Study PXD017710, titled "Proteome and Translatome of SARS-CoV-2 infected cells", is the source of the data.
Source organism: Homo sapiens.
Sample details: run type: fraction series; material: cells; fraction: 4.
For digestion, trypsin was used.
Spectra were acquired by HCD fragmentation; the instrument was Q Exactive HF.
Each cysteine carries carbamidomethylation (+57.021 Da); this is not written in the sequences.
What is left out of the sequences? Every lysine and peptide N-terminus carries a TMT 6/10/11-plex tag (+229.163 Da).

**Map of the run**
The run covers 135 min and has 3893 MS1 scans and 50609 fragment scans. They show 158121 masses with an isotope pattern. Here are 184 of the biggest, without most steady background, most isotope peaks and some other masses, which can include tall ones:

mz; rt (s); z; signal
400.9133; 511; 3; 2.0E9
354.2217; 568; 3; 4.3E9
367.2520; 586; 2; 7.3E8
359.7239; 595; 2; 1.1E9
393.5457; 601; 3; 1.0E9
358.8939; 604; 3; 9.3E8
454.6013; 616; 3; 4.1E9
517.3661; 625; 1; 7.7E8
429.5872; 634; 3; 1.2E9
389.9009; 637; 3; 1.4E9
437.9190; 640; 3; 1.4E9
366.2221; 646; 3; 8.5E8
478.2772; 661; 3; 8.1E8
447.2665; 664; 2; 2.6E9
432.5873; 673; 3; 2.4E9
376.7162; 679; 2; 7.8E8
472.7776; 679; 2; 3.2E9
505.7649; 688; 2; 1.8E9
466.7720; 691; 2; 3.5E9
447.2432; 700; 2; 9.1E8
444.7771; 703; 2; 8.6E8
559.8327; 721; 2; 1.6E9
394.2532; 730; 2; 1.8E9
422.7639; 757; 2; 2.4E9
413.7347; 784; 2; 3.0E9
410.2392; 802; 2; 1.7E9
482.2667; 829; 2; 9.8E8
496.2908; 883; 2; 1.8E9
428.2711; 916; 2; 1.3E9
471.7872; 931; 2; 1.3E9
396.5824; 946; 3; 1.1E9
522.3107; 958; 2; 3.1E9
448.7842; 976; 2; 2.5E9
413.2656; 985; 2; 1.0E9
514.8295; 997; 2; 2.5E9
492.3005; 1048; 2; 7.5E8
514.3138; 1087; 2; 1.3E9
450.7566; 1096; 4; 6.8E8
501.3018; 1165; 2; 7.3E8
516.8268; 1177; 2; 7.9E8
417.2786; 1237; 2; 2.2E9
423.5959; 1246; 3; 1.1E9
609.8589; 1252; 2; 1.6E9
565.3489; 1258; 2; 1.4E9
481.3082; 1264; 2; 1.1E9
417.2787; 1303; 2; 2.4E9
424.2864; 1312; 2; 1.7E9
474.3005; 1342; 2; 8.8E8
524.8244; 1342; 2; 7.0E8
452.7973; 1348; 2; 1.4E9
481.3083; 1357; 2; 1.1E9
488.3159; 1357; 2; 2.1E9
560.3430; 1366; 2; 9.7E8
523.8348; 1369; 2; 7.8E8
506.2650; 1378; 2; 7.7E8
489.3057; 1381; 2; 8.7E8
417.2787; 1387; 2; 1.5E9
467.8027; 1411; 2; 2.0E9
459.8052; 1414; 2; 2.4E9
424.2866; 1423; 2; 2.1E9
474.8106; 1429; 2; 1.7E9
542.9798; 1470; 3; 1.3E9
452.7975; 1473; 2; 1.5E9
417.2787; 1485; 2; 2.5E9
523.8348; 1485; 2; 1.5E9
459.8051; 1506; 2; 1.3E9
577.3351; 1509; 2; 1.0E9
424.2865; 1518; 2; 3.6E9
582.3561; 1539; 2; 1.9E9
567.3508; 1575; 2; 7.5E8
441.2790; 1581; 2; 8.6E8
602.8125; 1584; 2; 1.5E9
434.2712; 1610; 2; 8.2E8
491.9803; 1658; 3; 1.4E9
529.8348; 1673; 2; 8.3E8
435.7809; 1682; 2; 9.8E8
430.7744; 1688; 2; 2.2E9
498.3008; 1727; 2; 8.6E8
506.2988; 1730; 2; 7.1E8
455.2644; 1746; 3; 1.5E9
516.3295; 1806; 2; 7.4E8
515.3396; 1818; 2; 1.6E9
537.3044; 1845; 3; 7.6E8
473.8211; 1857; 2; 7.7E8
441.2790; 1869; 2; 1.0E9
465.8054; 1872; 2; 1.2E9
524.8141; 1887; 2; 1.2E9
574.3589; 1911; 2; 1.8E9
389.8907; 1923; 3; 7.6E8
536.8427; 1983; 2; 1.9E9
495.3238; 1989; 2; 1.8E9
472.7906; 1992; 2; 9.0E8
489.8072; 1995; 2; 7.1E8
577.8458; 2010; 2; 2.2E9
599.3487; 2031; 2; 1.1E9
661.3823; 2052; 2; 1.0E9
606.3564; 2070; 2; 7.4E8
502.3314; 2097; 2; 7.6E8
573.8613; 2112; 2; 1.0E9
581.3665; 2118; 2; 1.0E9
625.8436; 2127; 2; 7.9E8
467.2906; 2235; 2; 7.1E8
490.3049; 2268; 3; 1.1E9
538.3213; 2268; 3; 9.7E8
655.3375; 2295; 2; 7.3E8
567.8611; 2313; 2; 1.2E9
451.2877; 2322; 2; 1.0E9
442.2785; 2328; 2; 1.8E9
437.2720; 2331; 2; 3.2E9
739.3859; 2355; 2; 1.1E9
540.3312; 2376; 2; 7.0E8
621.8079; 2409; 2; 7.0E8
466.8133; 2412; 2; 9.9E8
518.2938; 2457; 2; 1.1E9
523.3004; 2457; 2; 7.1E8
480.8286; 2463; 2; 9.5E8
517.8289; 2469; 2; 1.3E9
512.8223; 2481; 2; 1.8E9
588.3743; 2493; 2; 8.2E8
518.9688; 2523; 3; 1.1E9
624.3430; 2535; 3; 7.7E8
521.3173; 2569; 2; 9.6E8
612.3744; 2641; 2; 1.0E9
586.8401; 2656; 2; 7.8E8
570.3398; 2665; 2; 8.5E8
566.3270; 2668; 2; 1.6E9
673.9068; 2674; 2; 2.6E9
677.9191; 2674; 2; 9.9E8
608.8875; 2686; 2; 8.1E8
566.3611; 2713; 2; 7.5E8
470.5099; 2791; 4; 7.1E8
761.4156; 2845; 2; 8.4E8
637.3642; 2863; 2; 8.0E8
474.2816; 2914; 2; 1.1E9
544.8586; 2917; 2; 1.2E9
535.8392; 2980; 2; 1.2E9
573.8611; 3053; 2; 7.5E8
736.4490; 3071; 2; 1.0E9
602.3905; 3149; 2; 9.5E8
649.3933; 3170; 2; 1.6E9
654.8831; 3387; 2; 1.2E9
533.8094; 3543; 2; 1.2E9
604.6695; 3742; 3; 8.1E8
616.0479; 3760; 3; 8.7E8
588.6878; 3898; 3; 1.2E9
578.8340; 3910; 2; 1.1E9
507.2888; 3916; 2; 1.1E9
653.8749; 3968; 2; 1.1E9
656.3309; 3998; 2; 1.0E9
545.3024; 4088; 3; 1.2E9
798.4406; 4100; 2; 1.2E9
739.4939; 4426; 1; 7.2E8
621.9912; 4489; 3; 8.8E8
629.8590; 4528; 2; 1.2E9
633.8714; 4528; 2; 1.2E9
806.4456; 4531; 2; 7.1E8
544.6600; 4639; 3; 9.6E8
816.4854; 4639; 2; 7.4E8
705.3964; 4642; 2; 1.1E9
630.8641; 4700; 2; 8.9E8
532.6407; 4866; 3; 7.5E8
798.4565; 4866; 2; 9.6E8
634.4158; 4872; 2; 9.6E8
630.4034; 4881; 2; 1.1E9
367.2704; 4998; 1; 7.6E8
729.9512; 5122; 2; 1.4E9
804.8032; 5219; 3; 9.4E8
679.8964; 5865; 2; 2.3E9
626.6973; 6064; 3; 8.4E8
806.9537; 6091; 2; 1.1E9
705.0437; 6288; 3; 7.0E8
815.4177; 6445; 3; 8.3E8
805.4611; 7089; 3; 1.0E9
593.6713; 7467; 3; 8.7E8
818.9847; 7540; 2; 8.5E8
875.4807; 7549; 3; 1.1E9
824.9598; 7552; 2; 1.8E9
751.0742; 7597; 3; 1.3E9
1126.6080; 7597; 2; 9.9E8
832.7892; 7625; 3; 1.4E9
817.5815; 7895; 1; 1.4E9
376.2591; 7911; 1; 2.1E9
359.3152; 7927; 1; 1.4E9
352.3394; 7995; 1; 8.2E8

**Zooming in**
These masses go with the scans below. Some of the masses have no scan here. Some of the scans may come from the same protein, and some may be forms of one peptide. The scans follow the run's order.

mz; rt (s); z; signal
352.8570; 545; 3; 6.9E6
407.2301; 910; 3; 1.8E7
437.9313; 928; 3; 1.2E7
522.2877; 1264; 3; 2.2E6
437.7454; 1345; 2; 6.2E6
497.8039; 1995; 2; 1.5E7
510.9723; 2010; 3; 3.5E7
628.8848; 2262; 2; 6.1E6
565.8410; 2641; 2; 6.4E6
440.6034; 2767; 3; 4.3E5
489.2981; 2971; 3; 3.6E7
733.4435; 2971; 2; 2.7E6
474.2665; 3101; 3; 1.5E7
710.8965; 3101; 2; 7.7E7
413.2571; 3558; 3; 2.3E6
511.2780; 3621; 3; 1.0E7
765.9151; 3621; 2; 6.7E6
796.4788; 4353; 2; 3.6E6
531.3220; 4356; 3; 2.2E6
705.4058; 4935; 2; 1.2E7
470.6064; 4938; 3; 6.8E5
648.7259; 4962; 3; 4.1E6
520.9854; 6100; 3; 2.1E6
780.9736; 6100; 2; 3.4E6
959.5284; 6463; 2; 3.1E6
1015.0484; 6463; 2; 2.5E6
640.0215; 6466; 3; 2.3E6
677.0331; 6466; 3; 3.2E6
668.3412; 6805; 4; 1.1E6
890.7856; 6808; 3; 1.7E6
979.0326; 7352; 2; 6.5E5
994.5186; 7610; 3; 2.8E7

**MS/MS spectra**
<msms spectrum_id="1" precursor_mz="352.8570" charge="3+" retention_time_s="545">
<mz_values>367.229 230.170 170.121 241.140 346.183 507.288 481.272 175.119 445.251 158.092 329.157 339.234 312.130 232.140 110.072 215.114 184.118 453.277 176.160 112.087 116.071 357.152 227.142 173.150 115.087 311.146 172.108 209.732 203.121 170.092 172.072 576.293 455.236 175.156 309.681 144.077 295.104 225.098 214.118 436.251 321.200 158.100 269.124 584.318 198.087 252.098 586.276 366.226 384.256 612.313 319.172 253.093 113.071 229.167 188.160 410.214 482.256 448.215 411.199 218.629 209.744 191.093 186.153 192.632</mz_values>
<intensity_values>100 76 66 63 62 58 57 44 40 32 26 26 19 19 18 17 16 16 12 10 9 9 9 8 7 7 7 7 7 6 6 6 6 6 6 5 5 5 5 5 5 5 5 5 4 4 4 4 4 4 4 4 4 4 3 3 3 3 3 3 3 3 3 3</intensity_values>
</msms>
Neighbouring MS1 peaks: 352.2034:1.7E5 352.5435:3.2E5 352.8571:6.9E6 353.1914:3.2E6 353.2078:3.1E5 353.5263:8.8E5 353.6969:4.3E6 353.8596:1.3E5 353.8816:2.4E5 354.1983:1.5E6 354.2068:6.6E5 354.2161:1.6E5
Candidate: HNMVNGR
Posterior probability: 0.99
Alternative assignments: n/a
From: Sulfhydryl oxidase 2 (QSOX2, Q6ZRP7)
Annotation: 110.072 [immonium H]; 112.087 [immonium R-17]; 144.077 [internal-NG-28]; 158.092 [y1-17]; 172.072 [internal-NG]; 175.119 [y1]; 184.118 [b1^2+]; 214.118 [internal-VN]; 215.114 [y2-17]; 230.170 [intact tag]; 232.140 [y2]; 241.140 [b2^2+]; 329.157 [y3-17]; 339.234 [a1]; 346.183 [y3]; 367.229 [b1]; 445.251 [y4]; 453.277 [a2]; 481.272 [b2]; 576.293 [y5]; 584.318 [a3]; 612.313 [b3]

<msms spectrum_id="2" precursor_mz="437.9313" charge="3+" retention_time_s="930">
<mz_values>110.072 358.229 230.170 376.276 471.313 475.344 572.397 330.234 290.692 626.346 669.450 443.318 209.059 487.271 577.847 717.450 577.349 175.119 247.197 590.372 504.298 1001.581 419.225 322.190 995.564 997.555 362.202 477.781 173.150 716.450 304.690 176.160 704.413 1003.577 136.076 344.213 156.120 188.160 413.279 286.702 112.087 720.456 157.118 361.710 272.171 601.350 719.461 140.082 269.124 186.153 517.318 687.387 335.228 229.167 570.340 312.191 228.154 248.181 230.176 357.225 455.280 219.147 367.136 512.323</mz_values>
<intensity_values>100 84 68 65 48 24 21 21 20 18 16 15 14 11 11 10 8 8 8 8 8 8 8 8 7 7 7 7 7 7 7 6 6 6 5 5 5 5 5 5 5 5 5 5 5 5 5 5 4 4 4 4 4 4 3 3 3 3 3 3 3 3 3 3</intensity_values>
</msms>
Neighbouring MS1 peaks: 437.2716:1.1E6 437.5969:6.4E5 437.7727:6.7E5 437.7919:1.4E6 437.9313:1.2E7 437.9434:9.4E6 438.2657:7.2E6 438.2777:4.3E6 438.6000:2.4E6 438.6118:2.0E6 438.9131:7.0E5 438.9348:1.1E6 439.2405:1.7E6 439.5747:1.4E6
Candidate: QIHNDVK
Posterior probability: 0.99
Alternative assignments: n/a
From: Conserved oligomeric Golgi complex subunit 6 (COG6, Q9Y2V7)
Annotation: 110.072 [immonium H]; 230.170 [intact tag]; 304.690 [b3^2+]; 330.234 [a1]; 358.229 [b1]; 361.710 [b4^2+]; 367.136 [internal-HND]; 376.276 [y1]; 419.225 [b5^2+]; 443.318 [a2]; 471.313 [b2]; 475.344 [y2]; 477.781 [y6^2+]; 590.372 [y3]; 687.387 [y4-17]; 704.413 [y4]

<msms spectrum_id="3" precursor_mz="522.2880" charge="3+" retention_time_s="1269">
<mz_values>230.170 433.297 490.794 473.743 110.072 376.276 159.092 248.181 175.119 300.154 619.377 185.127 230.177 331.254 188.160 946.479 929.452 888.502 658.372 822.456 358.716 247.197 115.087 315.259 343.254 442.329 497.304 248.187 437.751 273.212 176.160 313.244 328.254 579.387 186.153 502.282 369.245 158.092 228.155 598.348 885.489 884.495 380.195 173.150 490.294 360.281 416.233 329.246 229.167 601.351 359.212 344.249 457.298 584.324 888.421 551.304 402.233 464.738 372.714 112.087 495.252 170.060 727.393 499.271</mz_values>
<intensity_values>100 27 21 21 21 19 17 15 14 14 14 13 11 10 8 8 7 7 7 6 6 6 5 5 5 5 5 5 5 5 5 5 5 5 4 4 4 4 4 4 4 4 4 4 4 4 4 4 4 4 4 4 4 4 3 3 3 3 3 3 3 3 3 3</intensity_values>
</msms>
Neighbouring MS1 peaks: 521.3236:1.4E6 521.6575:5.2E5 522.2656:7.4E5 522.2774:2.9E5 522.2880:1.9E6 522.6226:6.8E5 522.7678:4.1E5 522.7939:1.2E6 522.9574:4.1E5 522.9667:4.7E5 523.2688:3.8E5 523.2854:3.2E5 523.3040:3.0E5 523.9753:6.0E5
Candidate: RQTESDWGK
Posterior probability: 0.99
Alternative assignments: n/a
From: Cyclin-dependent kinase 12 (CDK12, Q9NYV4)
Annotation: 112.087 [immonium R-17]; 159.092 [immonium W]; 230.170 [intact tag]; 372.714 [b4^2+]; 376.276 [y1]; 416.233 [b5^2+]; 433.297 [y2]; 464.738 [b6-18^2+]; 473.743 [b6^2+]; 497.304 [b2-17]; 598.348 [b3-17]; 619.377 [y3]; 727.393 [b4-17]; 929.452 [b6-17]; 946.479 [b6]

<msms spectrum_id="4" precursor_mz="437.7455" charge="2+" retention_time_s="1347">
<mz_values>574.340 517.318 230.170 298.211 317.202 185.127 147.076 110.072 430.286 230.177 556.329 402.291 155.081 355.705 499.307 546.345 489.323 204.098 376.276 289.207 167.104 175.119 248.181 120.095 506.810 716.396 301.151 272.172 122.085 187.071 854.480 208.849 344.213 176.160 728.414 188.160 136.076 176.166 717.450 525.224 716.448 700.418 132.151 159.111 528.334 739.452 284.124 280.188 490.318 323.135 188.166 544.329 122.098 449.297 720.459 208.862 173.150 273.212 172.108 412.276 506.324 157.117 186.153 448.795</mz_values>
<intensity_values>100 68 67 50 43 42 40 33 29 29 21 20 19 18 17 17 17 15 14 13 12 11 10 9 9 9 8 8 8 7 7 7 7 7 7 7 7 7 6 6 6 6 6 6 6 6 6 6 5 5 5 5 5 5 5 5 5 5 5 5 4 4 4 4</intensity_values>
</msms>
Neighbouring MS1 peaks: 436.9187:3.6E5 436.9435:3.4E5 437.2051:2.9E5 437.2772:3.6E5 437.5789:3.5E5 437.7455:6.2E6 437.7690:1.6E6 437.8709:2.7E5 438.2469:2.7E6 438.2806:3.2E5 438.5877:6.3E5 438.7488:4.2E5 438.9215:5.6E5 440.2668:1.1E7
Candidate: SLSGPGQ
Posterior probability: 0.99
Alternative assignments: n/a
From: Actin-related protein 2/3 complex subunit 3 (ARPC3, O15145)
Annotation: 147.076 [y1]; 155.081 [internal-GP]; 187.071 [y2-17]; 204.098 [y2]; 230.170 [intact tag]; 284.124 [y3-17]; 289.207 [a1]; 301.151 [y3]; 317.202 [b1]; 402.291 [a2]; 412.276 [b2-18]; 430.286 [b2]; 489.323 [a3]; 499.307 [b3-18]; 517.318 [b3]; 546.345 [a4]; 556.329 [b4-18]; 574.340 [b4]; 700.418 [a6]; 728.414 [b6]

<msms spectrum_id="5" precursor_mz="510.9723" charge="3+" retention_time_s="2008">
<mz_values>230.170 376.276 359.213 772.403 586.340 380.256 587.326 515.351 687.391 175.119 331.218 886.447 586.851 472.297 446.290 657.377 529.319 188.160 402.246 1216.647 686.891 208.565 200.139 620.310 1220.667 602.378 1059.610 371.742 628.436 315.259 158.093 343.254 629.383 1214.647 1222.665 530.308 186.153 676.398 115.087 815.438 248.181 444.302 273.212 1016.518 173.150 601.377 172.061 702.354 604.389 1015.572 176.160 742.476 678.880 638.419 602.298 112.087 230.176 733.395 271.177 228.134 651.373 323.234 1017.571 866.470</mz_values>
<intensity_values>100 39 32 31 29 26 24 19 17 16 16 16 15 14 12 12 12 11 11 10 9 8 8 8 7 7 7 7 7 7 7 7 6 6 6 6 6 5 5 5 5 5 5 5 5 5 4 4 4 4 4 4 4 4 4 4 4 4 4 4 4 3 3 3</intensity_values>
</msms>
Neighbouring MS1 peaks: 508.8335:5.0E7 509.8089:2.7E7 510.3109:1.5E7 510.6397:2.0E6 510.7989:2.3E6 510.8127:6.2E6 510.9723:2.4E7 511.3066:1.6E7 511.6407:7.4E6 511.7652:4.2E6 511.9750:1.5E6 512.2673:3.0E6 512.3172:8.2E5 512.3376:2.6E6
Candidate: ELGGADNIRK
Posterior probability: 0.99
Alternative assignments: n/a
From: ADP-ribosylation factor-like protein 15 (ARL15, Q9NXU5)
Annotation: 112.087 [immonium R-17]; 200.139 [internal-NI-28]; 228.134 [internal-NI]; 230.170 [intact tag]; 323.234 [y3^2+]; 331.218 [a1]; 359.213 [b1]; 371.742 [y4-17^2+]; 376.276 [y1]; 380.256 [y4^2+]; 444.302 [a2]; 472.297 [b2]; 515.351 [y2-17]; 529.319 [b3]; 530.308 [y8^2+]; 586.340 [b4]; 586.851 [y9^2+]; 628.436 [y3-17]; 629.383 [a5]; 657.377 [b5]; 742.476 [y4-17]; 772.403 [b6]; 886.447 [b7]; 1059.610 [y8]

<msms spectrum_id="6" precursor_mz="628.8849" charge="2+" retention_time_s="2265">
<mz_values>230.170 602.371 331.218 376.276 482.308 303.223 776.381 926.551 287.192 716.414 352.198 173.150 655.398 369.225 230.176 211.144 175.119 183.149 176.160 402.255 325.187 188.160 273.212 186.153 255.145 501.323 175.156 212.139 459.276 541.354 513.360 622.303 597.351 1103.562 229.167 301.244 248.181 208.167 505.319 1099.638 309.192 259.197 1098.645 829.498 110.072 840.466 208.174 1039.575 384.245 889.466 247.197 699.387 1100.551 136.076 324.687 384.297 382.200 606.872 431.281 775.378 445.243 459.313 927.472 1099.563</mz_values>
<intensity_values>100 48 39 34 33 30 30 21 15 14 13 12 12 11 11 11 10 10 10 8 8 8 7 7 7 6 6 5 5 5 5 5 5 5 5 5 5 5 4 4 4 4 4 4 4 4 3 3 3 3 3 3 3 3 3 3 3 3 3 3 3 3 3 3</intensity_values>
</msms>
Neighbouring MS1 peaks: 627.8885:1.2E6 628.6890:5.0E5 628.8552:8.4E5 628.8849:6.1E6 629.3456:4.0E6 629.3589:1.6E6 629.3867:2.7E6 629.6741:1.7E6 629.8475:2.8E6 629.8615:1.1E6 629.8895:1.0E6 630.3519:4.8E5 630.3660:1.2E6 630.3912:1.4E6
Candidate: TPLNPEK
Posterior probability: 0.99
Alternative assignments: n/a
From: Isoform 8 of Dystonin (DST, Q03001-13)
Annotation: 230.170 [intact tag]; 303.223 [a1]; 325.187 [internal-PLN]; 331.218 [b1]; 376.276 [y1]; 505.319 [y2]; 513.360 [a3]; 541.354 [b3]; 602.371 [y3]; 655.398 [b4]; 699.387 [y4-17]; 716.414 [y4]; 829.498 [y5]; 926.551 [y6]
Another precursor seems to contribute: TAVCDIPPR/2 at m/z 629.35, with 175.119 [y1]; 369.225 [y3]; 402.255 [b2]; 482.308 [y4]; 501.323 [b3]; 776.381 [b5]; 889.466 [b6]; 927.472 [y8]

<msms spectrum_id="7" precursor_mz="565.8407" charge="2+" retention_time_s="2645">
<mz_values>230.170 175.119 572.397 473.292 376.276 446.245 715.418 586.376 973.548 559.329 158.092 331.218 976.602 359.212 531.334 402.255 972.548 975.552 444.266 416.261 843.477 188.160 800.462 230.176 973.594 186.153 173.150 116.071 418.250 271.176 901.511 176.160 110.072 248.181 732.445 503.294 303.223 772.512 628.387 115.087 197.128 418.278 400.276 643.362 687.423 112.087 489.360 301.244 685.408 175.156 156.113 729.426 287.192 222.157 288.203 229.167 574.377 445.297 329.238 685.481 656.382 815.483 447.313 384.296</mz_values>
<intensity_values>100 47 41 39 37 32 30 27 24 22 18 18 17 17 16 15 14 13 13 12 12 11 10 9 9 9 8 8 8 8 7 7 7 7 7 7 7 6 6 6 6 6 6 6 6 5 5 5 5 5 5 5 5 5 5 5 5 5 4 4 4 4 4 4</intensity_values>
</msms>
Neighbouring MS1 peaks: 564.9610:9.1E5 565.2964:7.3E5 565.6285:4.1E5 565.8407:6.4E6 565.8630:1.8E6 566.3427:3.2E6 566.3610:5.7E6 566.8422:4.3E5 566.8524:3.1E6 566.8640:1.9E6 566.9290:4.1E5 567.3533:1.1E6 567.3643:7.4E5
Candidate: TAALEQLR
Posterior probability: 0.99
Alternative assignments: n/a
From: AT-rich interactive domain-containing protein 3B (ARID3B, Q8IVW6)
Annotation: 112.087 [immonium R-17]; 158.092 [y1-17]; 175.119 [y1]; 230.170 [intact tag]; 271.176 [y2-17]; 288.203 [y2]; 303.223 [a1]; 331.218 [b1]; 402.255 [b2]; 416.261 [y3]; 445.297 [a3]; 473.292 [b3]; 586.376 [b4]; 687.423 [a5]; 715.418 [b5]; 729.426 [y6]; 800.462 [y7]; 815.483 [a6]; 843.477 [b6]

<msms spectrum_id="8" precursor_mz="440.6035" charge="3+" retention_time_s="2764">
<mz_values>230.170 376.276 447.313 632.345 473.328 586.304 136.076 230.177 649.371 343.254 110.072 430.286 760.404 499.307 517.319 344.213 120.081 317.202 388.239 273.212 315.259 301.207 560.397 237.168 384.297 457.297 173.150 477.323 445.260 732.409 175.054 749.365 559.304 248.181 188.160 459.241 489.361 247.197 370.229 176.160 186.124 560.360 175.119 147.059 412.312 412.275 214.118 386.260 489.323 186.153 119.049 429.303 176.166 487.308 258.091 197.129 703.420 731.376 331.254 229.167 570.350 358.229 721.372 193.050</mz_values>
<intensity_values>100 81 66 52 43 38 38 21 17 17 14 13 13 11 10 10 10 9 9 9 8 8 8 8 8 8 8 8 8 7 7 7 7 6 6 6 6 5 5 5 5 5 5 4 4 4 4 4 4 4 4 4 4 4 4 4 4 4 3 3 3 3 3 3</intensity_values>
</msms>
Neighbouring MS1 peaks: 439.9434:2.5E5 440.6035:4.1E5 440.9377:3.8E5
Candidate: LSSDQIAK
Posterior probability: 0.99
Alternative assignments: n/a
From: Phosphatidate phosphatase LPIN2 (LPIN2, Q92539)
Annotation: 230.170 [intact tag]; 315.259 [a1]; 343.254 [b1]; 376.276 [y1]; 412.275 [b2-18]; 429.303 [y2-18]; 430.286 [b2]; 447.313 [y2]; 489.323 [a3]; 499.307 [b3-18]; 517.319 [b3]; 560.397 [y3]; 632.345 [b4]; 732.409 [a5]; 760.404 [b5]

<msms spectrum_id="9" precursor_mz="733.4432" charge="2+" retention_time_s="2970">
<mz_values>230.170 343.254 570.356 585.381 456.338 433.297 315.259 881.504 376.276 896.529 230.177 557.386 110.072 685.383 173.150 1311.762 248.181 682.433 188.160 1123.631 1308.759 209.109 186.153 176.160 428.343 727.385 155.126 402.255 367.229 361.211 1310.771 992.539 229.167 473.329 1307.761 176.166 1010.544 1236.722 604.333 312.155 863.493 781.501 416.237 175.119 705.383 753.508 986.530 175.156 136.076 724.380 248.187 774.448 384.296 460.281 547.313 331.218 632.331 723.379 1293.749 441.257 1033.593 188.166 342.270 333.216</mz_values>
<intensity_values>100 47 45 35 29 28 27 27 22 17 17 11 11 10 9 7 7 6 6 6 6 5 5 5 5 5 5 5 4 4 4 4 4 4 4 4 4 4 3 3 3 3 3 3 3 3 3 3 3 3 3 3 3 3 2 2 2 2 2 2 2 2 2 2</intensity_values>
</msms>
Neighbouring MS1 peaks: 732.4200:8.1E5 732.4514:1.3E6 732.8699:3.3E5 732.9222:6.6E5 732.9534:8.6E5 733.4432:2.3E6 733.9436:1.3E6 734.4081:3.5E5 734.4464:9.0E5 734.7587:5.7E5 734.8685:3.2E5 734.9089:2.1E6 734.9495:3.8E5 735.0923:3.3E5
Candidate: LLEPVDHGK
Posterior probability: 0.99
Alternative assignments: n/a
From: Probable ATP-dependent RNA helicase DDX46 (DDX46, Q7L014)
Annotation: 110.072 [immonium H]; 230.170 [intact tag]; 312.155 [internal-PVD]; 315.259 [a1]; 343.254 [b1]; 376.276 [y1]; 428.343 [a2]; 433.297 [y2]; 441.257 [y6^2+]; 456.338 [b2]; 557.386 [a3]; 570.356 [y3]; 585.381 [b3]; 682.433 [b4]; 685.383 [y4]; 753.508 [a5]; 781.501 [b5]; 863.493 [y6-18]; 881.504 [y6]; 896.529 [b6]; 992.539 [y7-18]; 1010.544 [y7]; 1033.593 [b7]; 1123.631 [y8]

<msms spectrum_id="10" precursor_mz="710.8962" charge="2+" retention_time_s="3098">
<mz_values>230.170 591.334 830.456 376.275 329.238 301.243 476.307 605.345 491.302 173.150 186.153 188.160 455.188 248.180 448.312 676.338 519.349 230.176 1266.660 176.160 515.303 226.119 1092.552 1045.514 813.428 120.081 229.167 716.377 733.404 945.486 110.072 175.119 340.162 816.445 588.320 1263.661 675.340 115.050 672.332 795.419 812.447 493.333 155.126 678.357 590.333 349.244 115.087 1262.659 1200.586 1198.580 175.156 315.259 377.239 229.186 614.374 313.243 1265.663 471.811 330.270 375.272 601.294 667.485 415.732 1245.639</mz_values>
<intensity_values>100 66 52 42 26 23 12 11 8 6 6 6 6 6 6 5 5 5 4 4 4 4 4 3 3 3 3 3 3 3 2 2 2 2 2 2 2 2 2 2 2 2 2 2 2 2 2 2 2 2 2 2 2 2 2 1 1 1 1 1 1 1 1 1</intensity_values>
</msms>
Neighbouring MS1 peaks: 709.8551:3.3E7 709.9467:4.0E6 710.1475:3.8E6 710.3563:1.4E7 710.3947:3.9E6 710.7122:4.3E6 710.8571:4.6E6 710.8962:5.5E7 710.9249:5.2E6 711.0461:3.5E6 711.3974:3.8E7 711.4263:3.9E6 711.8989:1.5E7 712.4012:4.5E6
Candidate: VFDPQNDK
Posterior probability: 0.99
Alternative assignments: n/a
From: Actin-related protein 2/3 complex subunit 3 (ARPC3, O15145)
Annotation: 120.081 [immonium F]; 226.119 [internal-PQ]; 230.170 [intact tag]; 301.243 [a1]; 329.238 [b1]; 340.162 [internal-PQN]; 376.275 [y1]; 415.732 [y5^2+]; 448.312 [a2]; 455.188 [internal-DPQN]; 476.307 [b2]; 491.302 [y2]; 588.320 [y3-17]; 591.334 [b3]; 605.345 [y3]; 716.377 [y4-17]; 733.404 [y4]; 812.447 [y5-18]; 813.428 [y5-17]; 816.445 [b5]; 830.456 [y5]; 945.486 [y6]; 1045.514 [b7]; 1092.552 [y7]

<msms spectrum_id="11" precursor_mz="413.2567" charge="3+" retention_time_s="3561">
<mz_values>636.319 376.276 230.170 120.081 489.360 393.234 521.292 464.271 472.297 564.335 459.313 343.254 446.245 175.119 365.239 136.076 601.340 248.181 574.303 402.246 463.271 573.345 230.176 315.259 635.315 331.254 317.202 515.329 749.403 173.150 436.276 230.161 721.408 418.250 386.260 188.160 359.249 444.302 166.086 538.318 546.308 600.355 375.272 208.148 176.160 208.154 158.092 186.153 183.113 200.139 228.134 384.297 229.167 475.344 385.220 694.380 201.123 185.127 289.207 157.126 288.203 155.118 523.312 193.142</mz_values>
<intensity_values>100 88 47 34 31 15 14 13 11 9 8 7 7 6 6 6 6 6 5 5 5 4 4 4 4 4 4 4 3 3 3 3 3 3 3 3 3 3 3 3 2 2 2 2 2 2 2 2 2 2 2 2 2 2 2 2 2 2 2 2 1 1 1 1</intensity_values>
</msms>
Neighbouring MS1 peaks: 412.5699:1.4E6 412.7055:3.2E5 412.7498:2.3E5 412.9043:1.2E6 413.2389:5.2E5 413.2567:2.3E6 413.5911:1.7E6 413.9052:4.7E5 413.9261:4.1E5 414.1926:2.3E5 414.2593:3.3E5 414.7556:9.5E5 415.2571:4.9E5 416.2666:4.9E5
Candidate: YAGDIIK
Posterior probability: 0.98
Alternative assignments: n/a
From: Probable ATP-dependent RNA helicase DDX46 (DDX46, Q7L014)
Annotation: 136.076 [immonium Y]; 230.170 [intact tag]; 359.249 [y1-17]; 365.239 [a1]; 376.276 [y1]; 393.234 [b1]; 436.276 [a2]; 464.271 [b2]; 489.360 [y2]; 521.292 [b3]; 636.319 [b4]; 721.408 [a5]; 749.403 [b5]

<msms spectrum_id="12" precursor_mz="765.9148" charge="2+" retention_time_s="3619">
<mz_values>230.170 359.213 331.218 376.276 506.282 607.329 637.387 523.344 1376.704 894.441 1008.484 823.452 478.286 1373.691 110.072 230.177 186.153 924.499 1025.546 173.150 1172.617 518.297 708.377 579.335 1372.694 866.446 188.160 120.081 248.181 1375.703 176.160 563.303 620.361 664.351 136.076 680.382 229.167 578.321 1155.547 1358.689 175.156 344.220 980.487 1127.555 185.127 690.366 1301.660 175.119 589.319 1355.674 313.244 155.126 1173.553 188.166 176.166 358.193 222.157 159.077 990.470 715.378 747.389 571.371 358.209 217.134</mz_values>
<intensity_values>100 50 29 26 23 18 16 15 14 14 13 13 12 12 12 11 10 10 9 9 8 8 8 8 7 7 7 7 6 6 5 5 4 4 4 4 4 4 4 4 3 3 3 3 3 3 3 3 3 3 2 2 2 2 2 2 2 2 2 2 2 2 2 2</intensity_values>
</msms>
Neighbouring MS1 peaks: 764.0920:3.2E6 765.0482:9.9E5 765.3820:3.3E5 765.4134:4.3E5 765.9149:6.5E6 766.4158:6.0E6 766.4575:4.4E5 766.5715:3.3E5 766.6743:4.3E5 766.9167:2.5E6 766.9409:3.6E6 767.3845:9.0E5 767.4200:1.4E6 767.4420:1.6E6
Candidate: EFTTGENFK
Posterior probability: 0.99
Alternative assignments: n/a
From: Sulfhydryl oxidase 2 (QSOX2, Q6ZRP7)
Annotation: 120.081 [immonium F]; 159.077 [internal-TG]; 230.170 [intact tag]; 331.218 [a1]; 359.213 [b1]; 376.276 [y1]; 478.286 [a2]; 506.282 [b2]; 523.344 [y2]; 579.335 [a3]; 589.319 [b3-18]; 607.329 [b3]; 620.361 [y3-17]; 637.387 [y3]; 680.382 [a4]; 690.366 [b4-18]; 708.377 [b4]; 747.389 [b5-18]; 823.452 [y5]; 866.446 [a6]; 894.441 [b6]; 924.499 [y6]; 980.487 [a7]; 990.470 [b7-18]; 1008.484 [b7]; 1025.546 [y7]; 1127.555 [a8]; 1155.547 [b8]; 1172.617 [y8]

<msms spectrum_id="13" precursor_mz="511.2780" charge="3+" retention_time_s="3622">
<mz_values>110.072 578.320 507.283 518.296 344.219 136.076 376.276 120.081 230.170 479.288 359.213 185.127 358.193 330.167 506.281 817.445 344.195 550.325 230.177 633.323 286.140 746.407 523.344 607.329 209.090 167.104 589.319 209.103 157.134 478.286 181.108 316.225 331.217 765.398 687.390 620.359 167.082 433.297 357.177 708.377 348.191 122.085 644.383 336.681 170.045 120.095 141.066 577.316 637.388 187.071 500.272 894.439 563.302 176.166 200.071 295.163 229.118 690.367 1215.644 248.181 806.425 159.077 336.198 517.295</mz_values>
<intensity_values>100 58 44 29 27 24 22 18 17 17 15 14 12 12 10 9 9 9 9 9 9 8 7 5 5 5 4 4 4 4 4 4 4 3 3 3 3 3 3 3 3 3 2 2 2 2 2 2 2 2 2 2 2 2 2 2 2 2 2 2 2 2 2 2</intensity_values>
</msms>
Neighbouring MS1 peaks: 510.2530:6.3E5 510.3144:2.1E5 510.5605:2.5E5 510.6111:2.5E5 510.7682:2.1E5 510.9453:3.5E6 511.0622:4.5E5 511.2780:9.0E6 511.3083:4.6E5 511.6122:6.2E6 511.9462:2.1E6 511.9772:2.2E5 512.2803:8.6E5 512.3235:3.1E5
Candidate: EFTTGENFK via the M+1 peak
Posterior probability: 0.99
Alternative assignments: n/a
From: Sulfhydryl oxidase 2 (QSOX2, Q6ZRP7)
Annotation: 120.081 [immonium F]; 230.170 [intact tag]; 331.217 [a1]; 359.213 [b1]; 376.276 [y1]; 478.286 [a2]; 506.281 [b2]; 507.283 [b2 M+1]; 523.344 [y2]; 589.319 [b3-18]; 607.329 [b3]; 620.359 [y3-17]; 637.388 [y3]; 690.367 [b4-18]; 708.377 [b4]; 765.398 [b5]; 806.425 [y5-17]; 894.439 [b6]

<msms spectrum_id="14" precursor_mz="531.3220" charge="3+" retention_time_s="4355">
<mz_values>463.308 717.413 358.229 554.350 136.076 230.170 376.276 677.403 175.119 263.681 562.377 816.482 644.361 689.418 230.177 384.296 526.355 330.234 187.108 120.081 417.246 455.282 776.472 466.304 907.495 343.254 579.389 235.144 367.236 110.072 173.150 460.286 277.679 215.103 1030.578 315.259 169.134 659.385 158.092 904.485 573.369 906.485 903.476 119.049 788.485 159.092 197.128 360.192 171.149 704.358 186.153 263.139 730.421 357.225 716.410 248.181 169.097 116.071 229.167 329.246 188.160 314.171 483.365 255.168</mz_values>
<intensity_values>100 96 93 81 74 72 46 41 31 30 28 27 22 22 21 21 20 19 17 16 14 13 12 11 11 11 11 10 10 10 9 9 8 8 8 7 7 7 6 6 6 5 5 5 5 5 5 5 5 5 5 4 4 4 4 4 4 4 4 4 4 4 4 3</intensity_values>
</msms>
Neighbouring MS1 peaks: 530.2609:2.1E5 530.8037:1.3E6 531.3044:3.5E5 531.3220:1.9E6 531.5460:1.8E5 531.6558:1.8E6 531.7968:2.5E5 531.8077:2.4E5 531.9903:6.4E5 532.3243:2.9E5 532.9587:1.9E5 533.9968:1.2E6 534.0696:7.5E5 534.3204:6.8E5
Candidate: QPVYVVDVSK
Posterior probability: 0.99
Alternative assignments: n/a
From: NADH dehydrogenase [ubiquinone] 1 alpha subcomplex subunit 9, mitochondrial (NDUFA9, Q16795)
Annotation: 136.076 [immonium Y]; 169.097 [internal-VS-18]; 169.134 [internal-PV-28]; 187.108 [internal-VS]; 197.128 [internal-PV]; 215.103 [internal-VD]; 230.170 [intact tag]; 235.144 [internal-VY-28]; 263.139 [internal-VY]; 314.171 [internal-VVD]; 330.234 [a1]; 358.229 [b1]; 360.192 [internal-PVY]; 376.276 [y1]; 455.282 [b2]; 463.308 [y2]; 526.355 [a3]; 554.350 [b3]; 562.377 [y3]; 677.403 [y4]; 689.418 [a4]; 717.413 [b4]; 776.472 [y5]; 788.485 [a5]; 816.482 [b5]; 1030.578 [b7]

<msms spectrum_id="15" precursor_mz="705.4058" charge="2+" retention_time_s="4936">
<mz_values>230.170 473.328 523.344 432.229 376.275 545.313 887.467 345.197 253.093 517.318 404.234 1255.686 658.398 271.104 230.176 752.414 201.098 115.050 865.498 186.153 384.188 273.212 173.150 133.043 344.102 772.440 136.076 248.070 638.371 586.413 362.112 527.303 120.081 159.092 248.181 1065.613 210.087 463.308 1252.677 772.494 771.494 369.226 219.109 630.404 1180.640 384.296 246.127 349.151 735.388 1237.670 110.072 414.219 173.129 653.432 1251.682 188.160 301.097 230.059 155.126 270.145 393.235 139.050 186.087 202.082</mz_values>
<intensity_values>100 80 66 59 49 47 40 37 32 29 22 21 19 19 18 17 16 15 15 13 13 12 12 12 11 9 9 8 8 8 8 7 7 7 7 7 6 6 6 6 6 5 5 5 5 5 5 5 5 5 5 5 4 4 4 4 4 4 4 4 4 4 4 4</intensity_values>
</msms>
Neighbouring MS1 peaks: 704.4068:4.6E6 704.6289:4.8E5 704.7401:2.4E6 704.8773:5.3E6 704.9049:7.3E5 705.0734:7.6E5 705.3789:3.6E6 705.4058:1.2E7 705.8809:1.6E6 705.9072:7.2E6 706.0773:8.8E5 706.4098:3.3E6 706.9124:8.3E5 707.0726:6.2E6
Candidate: DSIINDFK
Posterior probability: 0.99
Alternative assignments: n/a
From: Probable ATP-dependent RNA helicase DDX46 (DDX46, Q7L014)
Annotation: 120.081 [immonium F]; 230.170 [intact tag]; 345.197 [b1]; 376.275 [y1]; 404.234 [a2]; 414.219 [b2-18]; 432.229 [b2]; 517.318 [a3]; 523.344 [y2]; 527.303 [b3-18]; 545.313 [b3]; 630.404 [a4]; 638.371 [y3]; 658.398 [b4]; 735.388 [y4-17]; 752.414 [y4]; 772.440 [b5]; 865.498 [y5]; 887.467 [b6]; 1065.613 [y7]

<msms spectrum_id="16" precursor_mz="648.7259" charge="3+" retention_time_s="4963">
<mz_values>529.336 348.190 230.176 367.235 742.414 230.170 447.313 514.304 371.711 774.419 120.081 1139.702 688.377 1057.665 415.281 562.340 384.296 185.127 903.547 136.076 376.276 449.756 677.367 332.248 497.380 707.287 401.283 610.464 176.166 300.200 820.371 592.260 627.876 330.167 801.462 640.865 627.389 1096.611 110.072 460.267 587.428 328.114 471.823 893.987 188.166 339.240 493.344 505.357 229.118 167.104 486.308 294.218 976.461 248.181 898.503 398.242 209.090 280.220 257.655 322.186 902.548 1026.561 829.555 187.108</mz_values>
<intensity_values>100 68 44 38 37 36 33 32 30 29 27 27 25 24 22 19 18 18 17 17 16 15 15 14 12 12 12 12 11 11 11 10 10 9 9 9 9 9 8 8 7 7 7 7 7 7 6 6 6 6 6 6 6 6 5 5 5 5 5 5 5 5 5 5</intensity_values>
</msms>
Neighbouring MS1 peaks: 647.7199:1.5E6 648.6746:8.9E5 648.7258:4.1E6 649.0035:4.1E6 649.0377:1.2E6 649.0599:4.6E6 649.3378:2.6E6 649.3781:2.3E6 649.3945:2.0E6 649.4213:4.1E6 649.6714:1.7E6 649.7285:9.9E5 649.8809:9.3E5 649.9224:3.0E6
Candidate: KLELDIPDDAK
Posterior probability: 0.99
Alternative assignments: n/a
From: Disks large-associated protein 5 (DLGAP5, Q15398)
Annotation: 230.170 [intact tag]; 294.218 [b1^2+]; 328.114 [internal-PDD]; 376.276 [y1]; 415.281 [b3^2+]; 447.313 [y2]; 471.823 [b4^2+]; 529.336 [b5^2+]; 562.340 [y3]; 587.428 [b1]; 677.367 [y4]; 774.419 [y5]; 829.555 [b3]; 1057.665 [b5]

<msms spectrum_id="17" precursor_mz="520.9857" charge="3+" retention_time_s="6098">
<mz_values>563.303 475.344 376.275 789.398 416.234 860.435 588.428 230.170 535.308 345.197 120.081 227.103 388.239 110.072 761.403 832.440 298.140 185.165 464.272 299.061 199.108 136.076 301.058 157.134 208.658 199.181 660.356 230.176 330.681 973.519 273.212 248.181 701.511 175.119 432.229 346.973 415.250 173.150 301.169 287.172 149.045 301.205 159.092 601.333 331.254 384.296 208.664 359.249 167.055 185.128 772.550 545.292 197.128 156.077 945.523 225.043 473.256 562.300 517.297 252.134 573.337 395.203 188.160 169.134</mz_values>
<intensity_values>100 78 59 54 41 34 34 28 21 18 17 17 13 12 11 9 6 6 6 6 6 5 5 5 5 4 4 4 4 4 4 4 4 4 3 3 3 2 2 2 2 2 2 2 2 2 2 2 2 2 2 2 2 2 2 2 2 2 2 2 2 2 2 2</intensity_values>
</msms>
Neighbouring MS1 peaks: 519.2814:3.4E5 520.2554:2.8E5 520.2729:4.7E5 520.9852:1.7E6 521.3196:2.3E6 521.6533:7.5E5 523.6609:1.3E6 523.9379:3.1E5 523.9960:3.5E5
Candidate: DAFPEAIIVK
Posterior probability: 0.99
Alternative assignments: n/a
From: NADH dehydrogenase [ubiquinone] 1 alpha subcomplex subunit 9, mitochondrial (NDUFA9, Q16795)
Annotation: 120.081 [immonium F]; 157.134 [internal-AI-28]; 185.128 [internal-AI]; 199.108 [internal-PE-28]; 227.103 [internal-PE]; 230.170 [intact tag]; 298.140 [internal-PEA]; 345.197 [b1]; 359.249 [y1-17]; 376.275 [y1]; 388.239 [a2]; 416.234 [b2]; 475.344 [y2]; 535.308 [a3]; 545.292 [b3-18]; 563.303 [b3]; 588.428 [y3]; 660.356 [b4]; 701.511 [y4]; 761.403 [a5]; 772.550 [y5]; 789.398 [b5]; 832.440 [a6]; 860.435 [b6]; 945.523 [a7]; 973.519 [b7]

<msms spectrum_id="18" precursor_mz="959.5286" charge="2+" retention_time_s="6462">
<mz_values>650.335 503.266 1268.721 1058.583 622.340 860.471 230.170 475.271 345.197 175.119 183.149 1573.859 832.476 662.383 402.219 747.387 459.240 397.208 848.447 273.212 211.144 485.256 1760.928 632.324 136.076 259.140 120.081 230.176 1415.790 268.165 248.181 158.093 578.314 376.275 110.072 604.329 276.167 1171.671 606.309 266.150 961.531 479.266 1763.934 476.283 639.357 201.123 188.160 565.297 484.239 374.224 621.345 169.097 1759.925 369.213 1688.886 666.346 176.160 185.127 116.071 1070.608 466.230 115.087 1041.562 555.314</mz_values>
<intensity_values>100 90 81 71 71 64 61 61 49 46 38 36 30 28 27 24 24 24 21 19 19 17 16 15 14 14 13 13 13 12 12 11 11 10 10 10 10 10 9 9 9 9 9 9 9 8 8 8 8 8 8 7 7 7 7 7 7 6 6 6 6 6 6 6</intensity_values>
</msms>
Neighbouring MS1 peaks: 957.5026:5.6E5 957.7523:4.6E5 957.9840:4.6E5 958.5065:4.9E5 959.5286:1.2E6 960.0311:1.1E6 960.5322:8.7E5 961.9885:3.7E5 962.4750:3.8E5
Candidate: DGTFPLPIGESVTVTR
Posterior probability: 0.99
Alternative assignments: n/a
From: Intercellular adhesion molecule 1 (ICAM1, P05362)
Annotation: 120.081 [immonium F]; 158.093 [y1-17]; 175.119 [y1]; 183.149 [internal-PL-28]; 201.123 [internal-VT]; 211.144 [internal-PL]; 230.170 [intact tag]; 259.140 [y2-17]; 268.165 [internal-PIG]; 276.167 [y2]; 345.197 [b1]; 374.224 [a2]; 397.208 [internal-PIGE]; 402.219 [b2]; 475.271 [a3]; 476.283 [y4]; 484.239 [internal-PIGES]; 485.256 [b3-18]; 503.266 [b3]; 622.340 [a4]; 632.324 [b4-18]; 650.335 [b4]; 662.383 [y6]; 747.387 [b5]; 832.476 [a6]; 848.447 [y8]; 860.471 [b6]; 961.531 [y9]; 1041.562 [y10-17]; 1058.583 [y10]; 1070.608 [b8]; 1171.671 [y11]; 1268.721 [y12]; 1415.790 [y13]; 1573.859 [y15]

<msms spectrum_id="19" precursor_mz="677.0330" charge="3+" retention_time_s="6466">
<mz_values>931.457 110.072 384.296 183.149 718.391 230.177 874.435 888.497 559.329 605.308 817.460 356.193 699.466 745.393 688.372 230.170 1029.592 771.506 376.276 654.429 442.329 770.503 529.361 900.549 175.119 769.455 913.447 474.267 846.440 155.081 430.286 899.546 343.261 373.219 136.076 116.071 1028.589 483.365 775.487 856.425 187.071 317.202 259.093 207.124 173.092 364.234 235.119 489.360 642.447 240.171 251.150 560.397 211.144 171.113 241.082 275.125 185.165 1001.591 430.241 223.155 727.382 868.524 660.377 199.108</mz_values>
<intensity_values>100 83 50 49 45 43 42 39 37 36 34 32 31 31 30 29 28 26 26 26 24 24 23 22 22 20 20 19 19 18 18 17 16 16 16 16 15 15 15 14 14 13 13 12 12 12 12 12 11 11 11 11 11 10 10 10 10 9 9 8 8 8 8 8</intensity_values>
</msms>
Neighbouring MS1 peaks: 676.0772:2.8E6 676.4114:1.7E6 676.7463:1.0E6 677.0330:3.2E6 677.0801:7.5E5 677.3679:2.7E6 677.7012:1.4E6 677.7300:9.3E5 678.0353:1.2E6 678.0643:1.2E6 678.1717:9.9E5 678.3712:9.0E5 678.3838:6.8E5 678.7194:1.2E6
Candidate: SLEEGEGPIAVIMTPTR
Posterior probability: 0.99
Alternative assignments: n/a
From: Probable ATP-dependent RNA helicase DDX46 (DDX46, Q7L014)
Annotation: 175.119 [y1]; 230.170 [intact tag]; 317.202 [b1]; 356.193 [y3-17]; 373.219 [y3]; 430.286 [b2]; 474.267 [y4]; 559.329 [b3]; 605.308 [y5]; 660.377 [a4]; 688.372 [b4]; 718.391 [y6]; 727.382 [b5-18]; 745.393 [b5]; 817.460 [y7]; 846.440 [a6]; 856.425 [b6-18]; 874.435 [b6]; 888.497 [y8]; 913.447 [b7-18]; 931.457 [b7]; 1001.591 [y9]

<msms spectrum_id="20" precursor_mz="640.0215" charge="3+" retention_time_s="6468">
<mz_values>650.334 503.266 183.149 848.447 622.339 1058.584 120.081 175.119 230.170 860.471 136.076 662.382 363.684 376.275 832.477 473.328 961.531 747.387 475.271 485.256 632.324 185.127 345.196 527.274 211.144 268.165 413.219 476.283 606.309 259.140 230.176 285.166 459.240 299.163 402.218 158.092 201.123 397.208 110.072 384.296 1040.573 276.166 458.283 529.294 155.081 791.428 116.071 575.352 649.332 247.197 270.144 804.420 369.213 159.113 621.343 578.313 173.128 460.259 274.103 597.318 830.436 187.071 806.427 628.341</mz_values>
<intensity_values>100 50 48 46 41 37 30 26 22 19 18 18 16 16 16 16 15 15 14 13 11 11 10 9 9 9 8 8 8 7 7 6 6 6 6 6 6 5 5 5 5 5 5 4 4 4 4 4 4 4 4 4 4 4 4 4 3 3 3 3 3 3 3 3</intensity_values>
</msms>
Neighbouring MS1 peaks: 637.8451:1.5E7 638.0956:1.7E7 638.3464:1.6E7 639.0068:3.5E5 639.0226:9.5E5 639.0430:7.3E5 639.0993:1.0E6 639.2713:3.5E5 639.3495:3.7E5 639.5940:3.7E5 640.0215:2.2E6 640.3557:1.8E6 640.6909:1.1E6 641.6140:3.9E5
The same neutral mass as scan 18, at another charge and at about the same time. The peaks in common include that scan's b6, y1, y2, y4, y6, y8, y9 and y10.
Candidate: DGTFPLPIGESVTVTR
Posterior probability: 0.99
Alternative assignments: n/a
From: Intercellular adhesion molecule 1 (ICAM1, P05362)
Annotation: 120.081 [immonium F]; 158.092 [y1-17]; 173.128 [internal-VT-28]; 175.119 [y1]; 183.149 [internal-PL-28]; 187.071 [internal-GE]; 201.123 [internal-VT]; 211.144 [internal-PL]; 230.170 [intact tag]; 259.140 [y2-17]; 268.165 [internal-PIG]; 274.103 [internal-GES]; 276.166 [y2]; 345.196 [b1]; 397.208 [internal-PIGE]; 402.218 [b2]; 475.271 [a3]; 476.283 [y4]; 485.256 [b3-18]; 503.266 [b3]; 575.352 [y5]; 622.339 [a4]; 632.324 [b4-18]; 650.334 [b4]; 662.382 [y6]; 747.387 [b5]; 791.428 [y7]; 830.436 [y8-18]; 832.477 [a6]; 848.447 [y8]; 860.471 [b6]; 961.531 [y9]; 1040.573 [y10-18]; 1058.584 [y10]

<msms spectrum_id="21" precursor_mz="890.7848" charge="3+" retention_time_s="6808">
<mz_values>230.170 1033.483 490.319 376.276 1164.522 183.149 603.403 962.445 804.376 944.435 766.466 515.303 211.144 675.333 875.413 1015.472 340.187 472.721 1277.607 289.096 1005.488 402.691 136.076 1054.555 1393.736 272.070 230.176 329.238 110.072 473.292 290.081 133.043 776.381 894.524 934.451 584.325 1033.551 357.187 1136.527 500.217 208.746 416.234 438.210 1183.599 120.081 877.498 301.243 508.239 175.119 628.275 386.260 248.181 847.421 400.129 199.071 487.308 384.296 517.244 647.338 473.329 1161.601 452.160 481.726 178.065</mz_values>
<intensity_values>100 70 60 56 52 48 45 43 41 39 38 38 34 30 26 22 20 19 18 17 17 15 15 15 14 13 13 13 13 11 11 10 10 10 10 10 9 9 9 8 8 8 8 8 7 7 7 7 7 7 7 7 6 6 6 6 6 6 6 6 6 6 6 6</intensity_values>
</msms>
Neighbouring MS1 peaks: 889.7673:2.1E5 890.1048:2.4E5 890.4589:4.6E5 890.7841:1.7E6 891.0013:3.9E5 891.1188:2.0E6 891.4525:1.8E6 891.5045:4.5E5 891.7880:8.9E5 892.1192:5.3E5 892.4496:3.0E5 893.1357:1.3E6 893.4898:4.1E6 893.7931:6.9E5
Candidate: VGECEASAMLPLECQYLNK
Posterior probability: 0.99
Alternative assignments: n/a
From: Negative elongation factor A (NELFA, Q9H3P2)
Annotation: 133.043 [immonium C(cam)]; 136.076 [immonium Y]; 183.149 [internal-LP-28]; 211.144 [internal-LP]; 230.170 [intact tag]; 272.070 [internal-EC-18]; 289.096 [internal-CQ]; 290.081 [internal-EC]; 301.243 [a1]; 329.238 [b1]; 340.187 [internal-PLE]; 376.276 [y1]; 386.260 [b2]; 452.160 [internal-CQY]; 473.292 [y2-17]; 487.308 [a3]; 490.319 [y2]; 500.217 [internal-PLEC]; 515.303 [b3]; 603.403 [y3]; 628.275 [internal-PLECQ]; 647.338 [a4]; 675.333 [b4]; 766.466 [y4]; 776.381 [a5]; 804.376 [b5]; 847.421 [a6]; 875.413 [b6]; 877.498 [y5-17]; 894.524 [y5]; 934.451 [a7]; 944.435 [b7-18]; 962.445 [b7]; 1005.488 [a8]; 1015.472 [b8-18]; 1033.483 [b8]; 1054.555 [y6]; 1136.527 [a9]; 1164.522 [b9]; 1183.599 [y7]; 1277.607 [b10]; 1393.736 [y9]

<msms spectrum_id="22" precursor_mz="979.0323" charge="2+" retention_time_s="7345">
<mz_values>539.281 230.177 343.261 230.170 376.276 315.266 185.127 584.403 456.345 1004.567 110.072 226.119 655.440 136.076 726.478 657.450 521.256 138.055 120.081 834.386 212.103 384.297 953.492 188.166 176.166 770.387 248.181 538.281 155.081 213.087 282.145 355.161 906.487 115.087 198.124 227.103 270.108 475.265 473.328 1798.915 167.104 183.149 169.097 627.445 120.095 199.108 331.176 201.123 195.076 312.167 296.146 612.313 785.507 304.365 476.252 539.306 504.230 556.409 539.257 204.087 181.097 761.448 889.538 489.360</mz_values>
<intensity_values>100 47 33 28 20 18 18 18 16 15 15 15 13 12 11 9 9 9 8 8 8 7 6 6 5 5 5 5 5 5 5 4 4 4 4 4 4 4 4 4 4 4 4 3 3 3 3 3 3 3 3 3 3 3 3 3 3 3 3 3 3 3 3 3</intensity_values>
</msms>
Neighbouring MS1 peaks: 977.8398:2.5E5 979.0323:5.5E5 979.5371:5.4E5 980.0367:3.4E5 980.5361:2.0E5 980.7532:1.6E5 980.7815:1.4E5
Candidate: no confident match

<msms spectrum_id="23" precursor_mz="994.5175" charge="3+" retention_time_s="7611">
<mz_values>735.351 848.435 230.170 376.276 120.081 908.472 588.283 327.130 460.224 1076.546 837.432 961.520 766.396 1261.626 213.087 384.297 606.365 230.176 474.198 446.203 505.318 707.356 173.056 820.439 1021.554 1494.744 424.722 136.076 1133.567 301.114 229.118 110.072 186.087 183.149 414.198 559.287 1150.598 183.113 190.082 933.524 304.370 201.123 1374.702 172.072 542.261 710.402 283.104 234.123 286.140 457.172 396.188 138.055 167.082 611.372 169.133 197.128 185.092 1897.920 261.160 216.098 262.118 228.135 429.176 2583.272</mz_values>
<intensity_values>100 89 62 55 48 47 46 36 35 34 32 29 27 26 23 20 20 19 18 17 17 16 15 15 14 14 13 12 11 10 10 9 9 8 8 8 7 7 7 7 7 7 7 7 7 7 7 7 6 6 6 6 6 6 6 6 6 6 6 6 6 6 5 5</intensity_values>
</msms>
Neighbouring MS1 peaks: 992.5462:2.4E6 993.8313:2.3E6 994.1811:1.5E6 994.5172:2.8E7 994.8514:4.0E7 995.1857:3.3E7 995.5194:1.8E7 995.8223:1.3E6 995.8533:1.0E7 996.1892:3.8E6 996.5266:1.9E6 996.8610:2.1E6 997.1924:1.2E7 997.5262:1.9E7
Candidate: DDQFLLDGQLLPDNFIAACTEK
Posterior probability: 0.99
Alternative assignments: n/a
From: S-formylglutathione hydrolase (ESD, P10768)
Annotation: 120.081 [immonium F]; 173.056 [internal-DG]; 185.092 [internal-PD-28]; 186.087 [internal-GQ]; 201.123 [internal-LD-28]; 213.087 [internal-PD]; 229.118 [internal-LD]; 230.170 [intact tag]; 234.123 [internal-NF-28]; 261.160 [internal-FL]; 262.118 [internal-NF]; 286.140 [internal-LDG]; 301.114 [internal-DGQ]; 327.130 [internal-PDN]; 376.276 [y1]; 414.198 [internal-LDGQ]; 460.224 [b2]; 474.198 [internal-PDNF]; 505.318 [y2]; 588.283 [b3]; 606.365 [y3]; 707.356 [a4]; 735.351 [b4]; 766.396 [y4]; 820.439 [a5]; 837.432 [y5]; 848.435 [b5]; 908.472 [y6]; 933.524 [a6]; 961.520 [b6]; 1021.554 [y7]; 1076.546 [b7]; 1133.567 [b8]; 1261.626 [b9]; 1374.702 [b10]; 1494.744 [y11]

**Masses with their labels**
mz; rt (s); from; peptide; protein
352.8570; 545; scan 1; HNMVNGR; QSOX2
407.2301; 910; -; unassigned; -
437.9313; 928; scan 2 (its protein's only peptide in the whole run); QIHNDVK; COG6 (rests on one peptide)
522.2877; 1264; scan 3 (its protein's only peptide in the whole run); RQTESDWGK; CDK12 (rests on one peptide)
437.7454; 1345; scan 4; SLSGPGQ; ARPC3
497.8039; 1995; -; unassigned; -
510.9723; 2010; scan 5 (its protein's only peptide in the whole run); ELGGADNIRK; ARL15 (rests on one peptide)
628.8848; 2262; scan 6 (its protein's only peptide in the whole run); TPLNPEK; DST (rests on one peptide)
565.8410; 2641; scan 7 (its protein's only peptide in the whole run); TAALEQLR; ARID3B (rests on one peptide)
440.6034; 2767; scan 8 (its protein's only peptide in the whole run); LSSDQIAK; LPIN2 (rests on one peptide)
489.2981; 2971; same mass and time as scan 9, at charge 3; LLEPVDHGK; DDX46
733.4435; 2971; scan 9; LLEPVDHGK; DDX46
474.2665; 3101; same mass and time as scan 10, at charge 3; VFDPQNDK; ARPC3
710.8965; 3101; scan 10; VFDPQNDK; ARPC3
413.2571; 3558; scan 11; YAGDIIK; DDX46
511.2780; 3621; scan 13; EFTTGENFK via the M+1 peak; QSOX2
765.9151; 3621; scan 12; EFTTGENFK; QSOX2
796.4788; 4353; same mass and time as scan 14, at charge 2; QPVYVVDVSK; NDUFA9
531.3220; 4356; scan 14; QPVYVVDVSK; NDUFA9
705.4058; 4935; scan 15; DSIINDFK; DDX46
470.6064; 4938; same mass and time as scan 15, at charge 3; DSIINDFK; DDX46
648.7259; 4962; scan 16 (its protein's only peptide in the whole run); KLELDIPDDAK; DLGAP5 (rests on one peptide)
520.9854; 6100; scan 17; DAFPEAIIVK; NDUFA9
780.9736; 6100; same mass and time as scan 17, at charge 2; DAFPEAIIVK; NDUFA9
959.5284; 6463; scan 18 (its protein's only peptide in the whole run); DGTFPLPIGESVTVTR; ICAM1 (rests on one peptide)
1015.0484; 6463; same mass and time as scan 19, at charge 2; SLEEGEGPIAVIMTPTR; DDX46
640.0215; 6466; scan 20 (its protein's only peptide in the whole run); DGTFPLPIGESVTVTR; ICAM1 (rests on one peptide)
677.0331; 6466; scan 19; SLEEGEGPIAVIMTPTR; DDX46
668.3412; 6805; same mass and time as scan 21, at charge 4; VGECEASAMLPLECQYLNK; NELFA
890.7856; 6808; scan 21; VGECEASAMLPLECQYLNK; NELFA
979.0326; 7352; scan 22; unassigned; -
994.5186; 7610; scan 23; DDQFLLDGQLLPDNFIAACTEK; ESD

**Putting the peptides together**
- Scans 1, 12 and 13: 2 peptides of Sulfhydryl oxidase 2 (QSOX2, Q6ZRP7). These scans cover residues 151-159 and 508-514 of its 698 residues.
- Scans 4 and 10: 2 peptides of Actin-related protein 2/3 complex subunit 3 (ARPC3, O15145). These scans cover residues 148-155 and 172-178 of its 178 residues.
- Scans 9, 11, 15 and 19: 4 peptides of Probable ATP-dependent RNA helicase DDX46 (DDX46, Q7L014). These scans cover residues 317-325, 439-455, 659-666 and 730-736 of its 1031 residues.
- Scans 14 and 17: 2 peptides of NADH dehydrogenase [ubiquinone] 1 alpha subcomplex subunit 9, mitochondrial (NDUFA9, Q16795). These scans cover residues 193-202 and 238-247 of its 377 residues.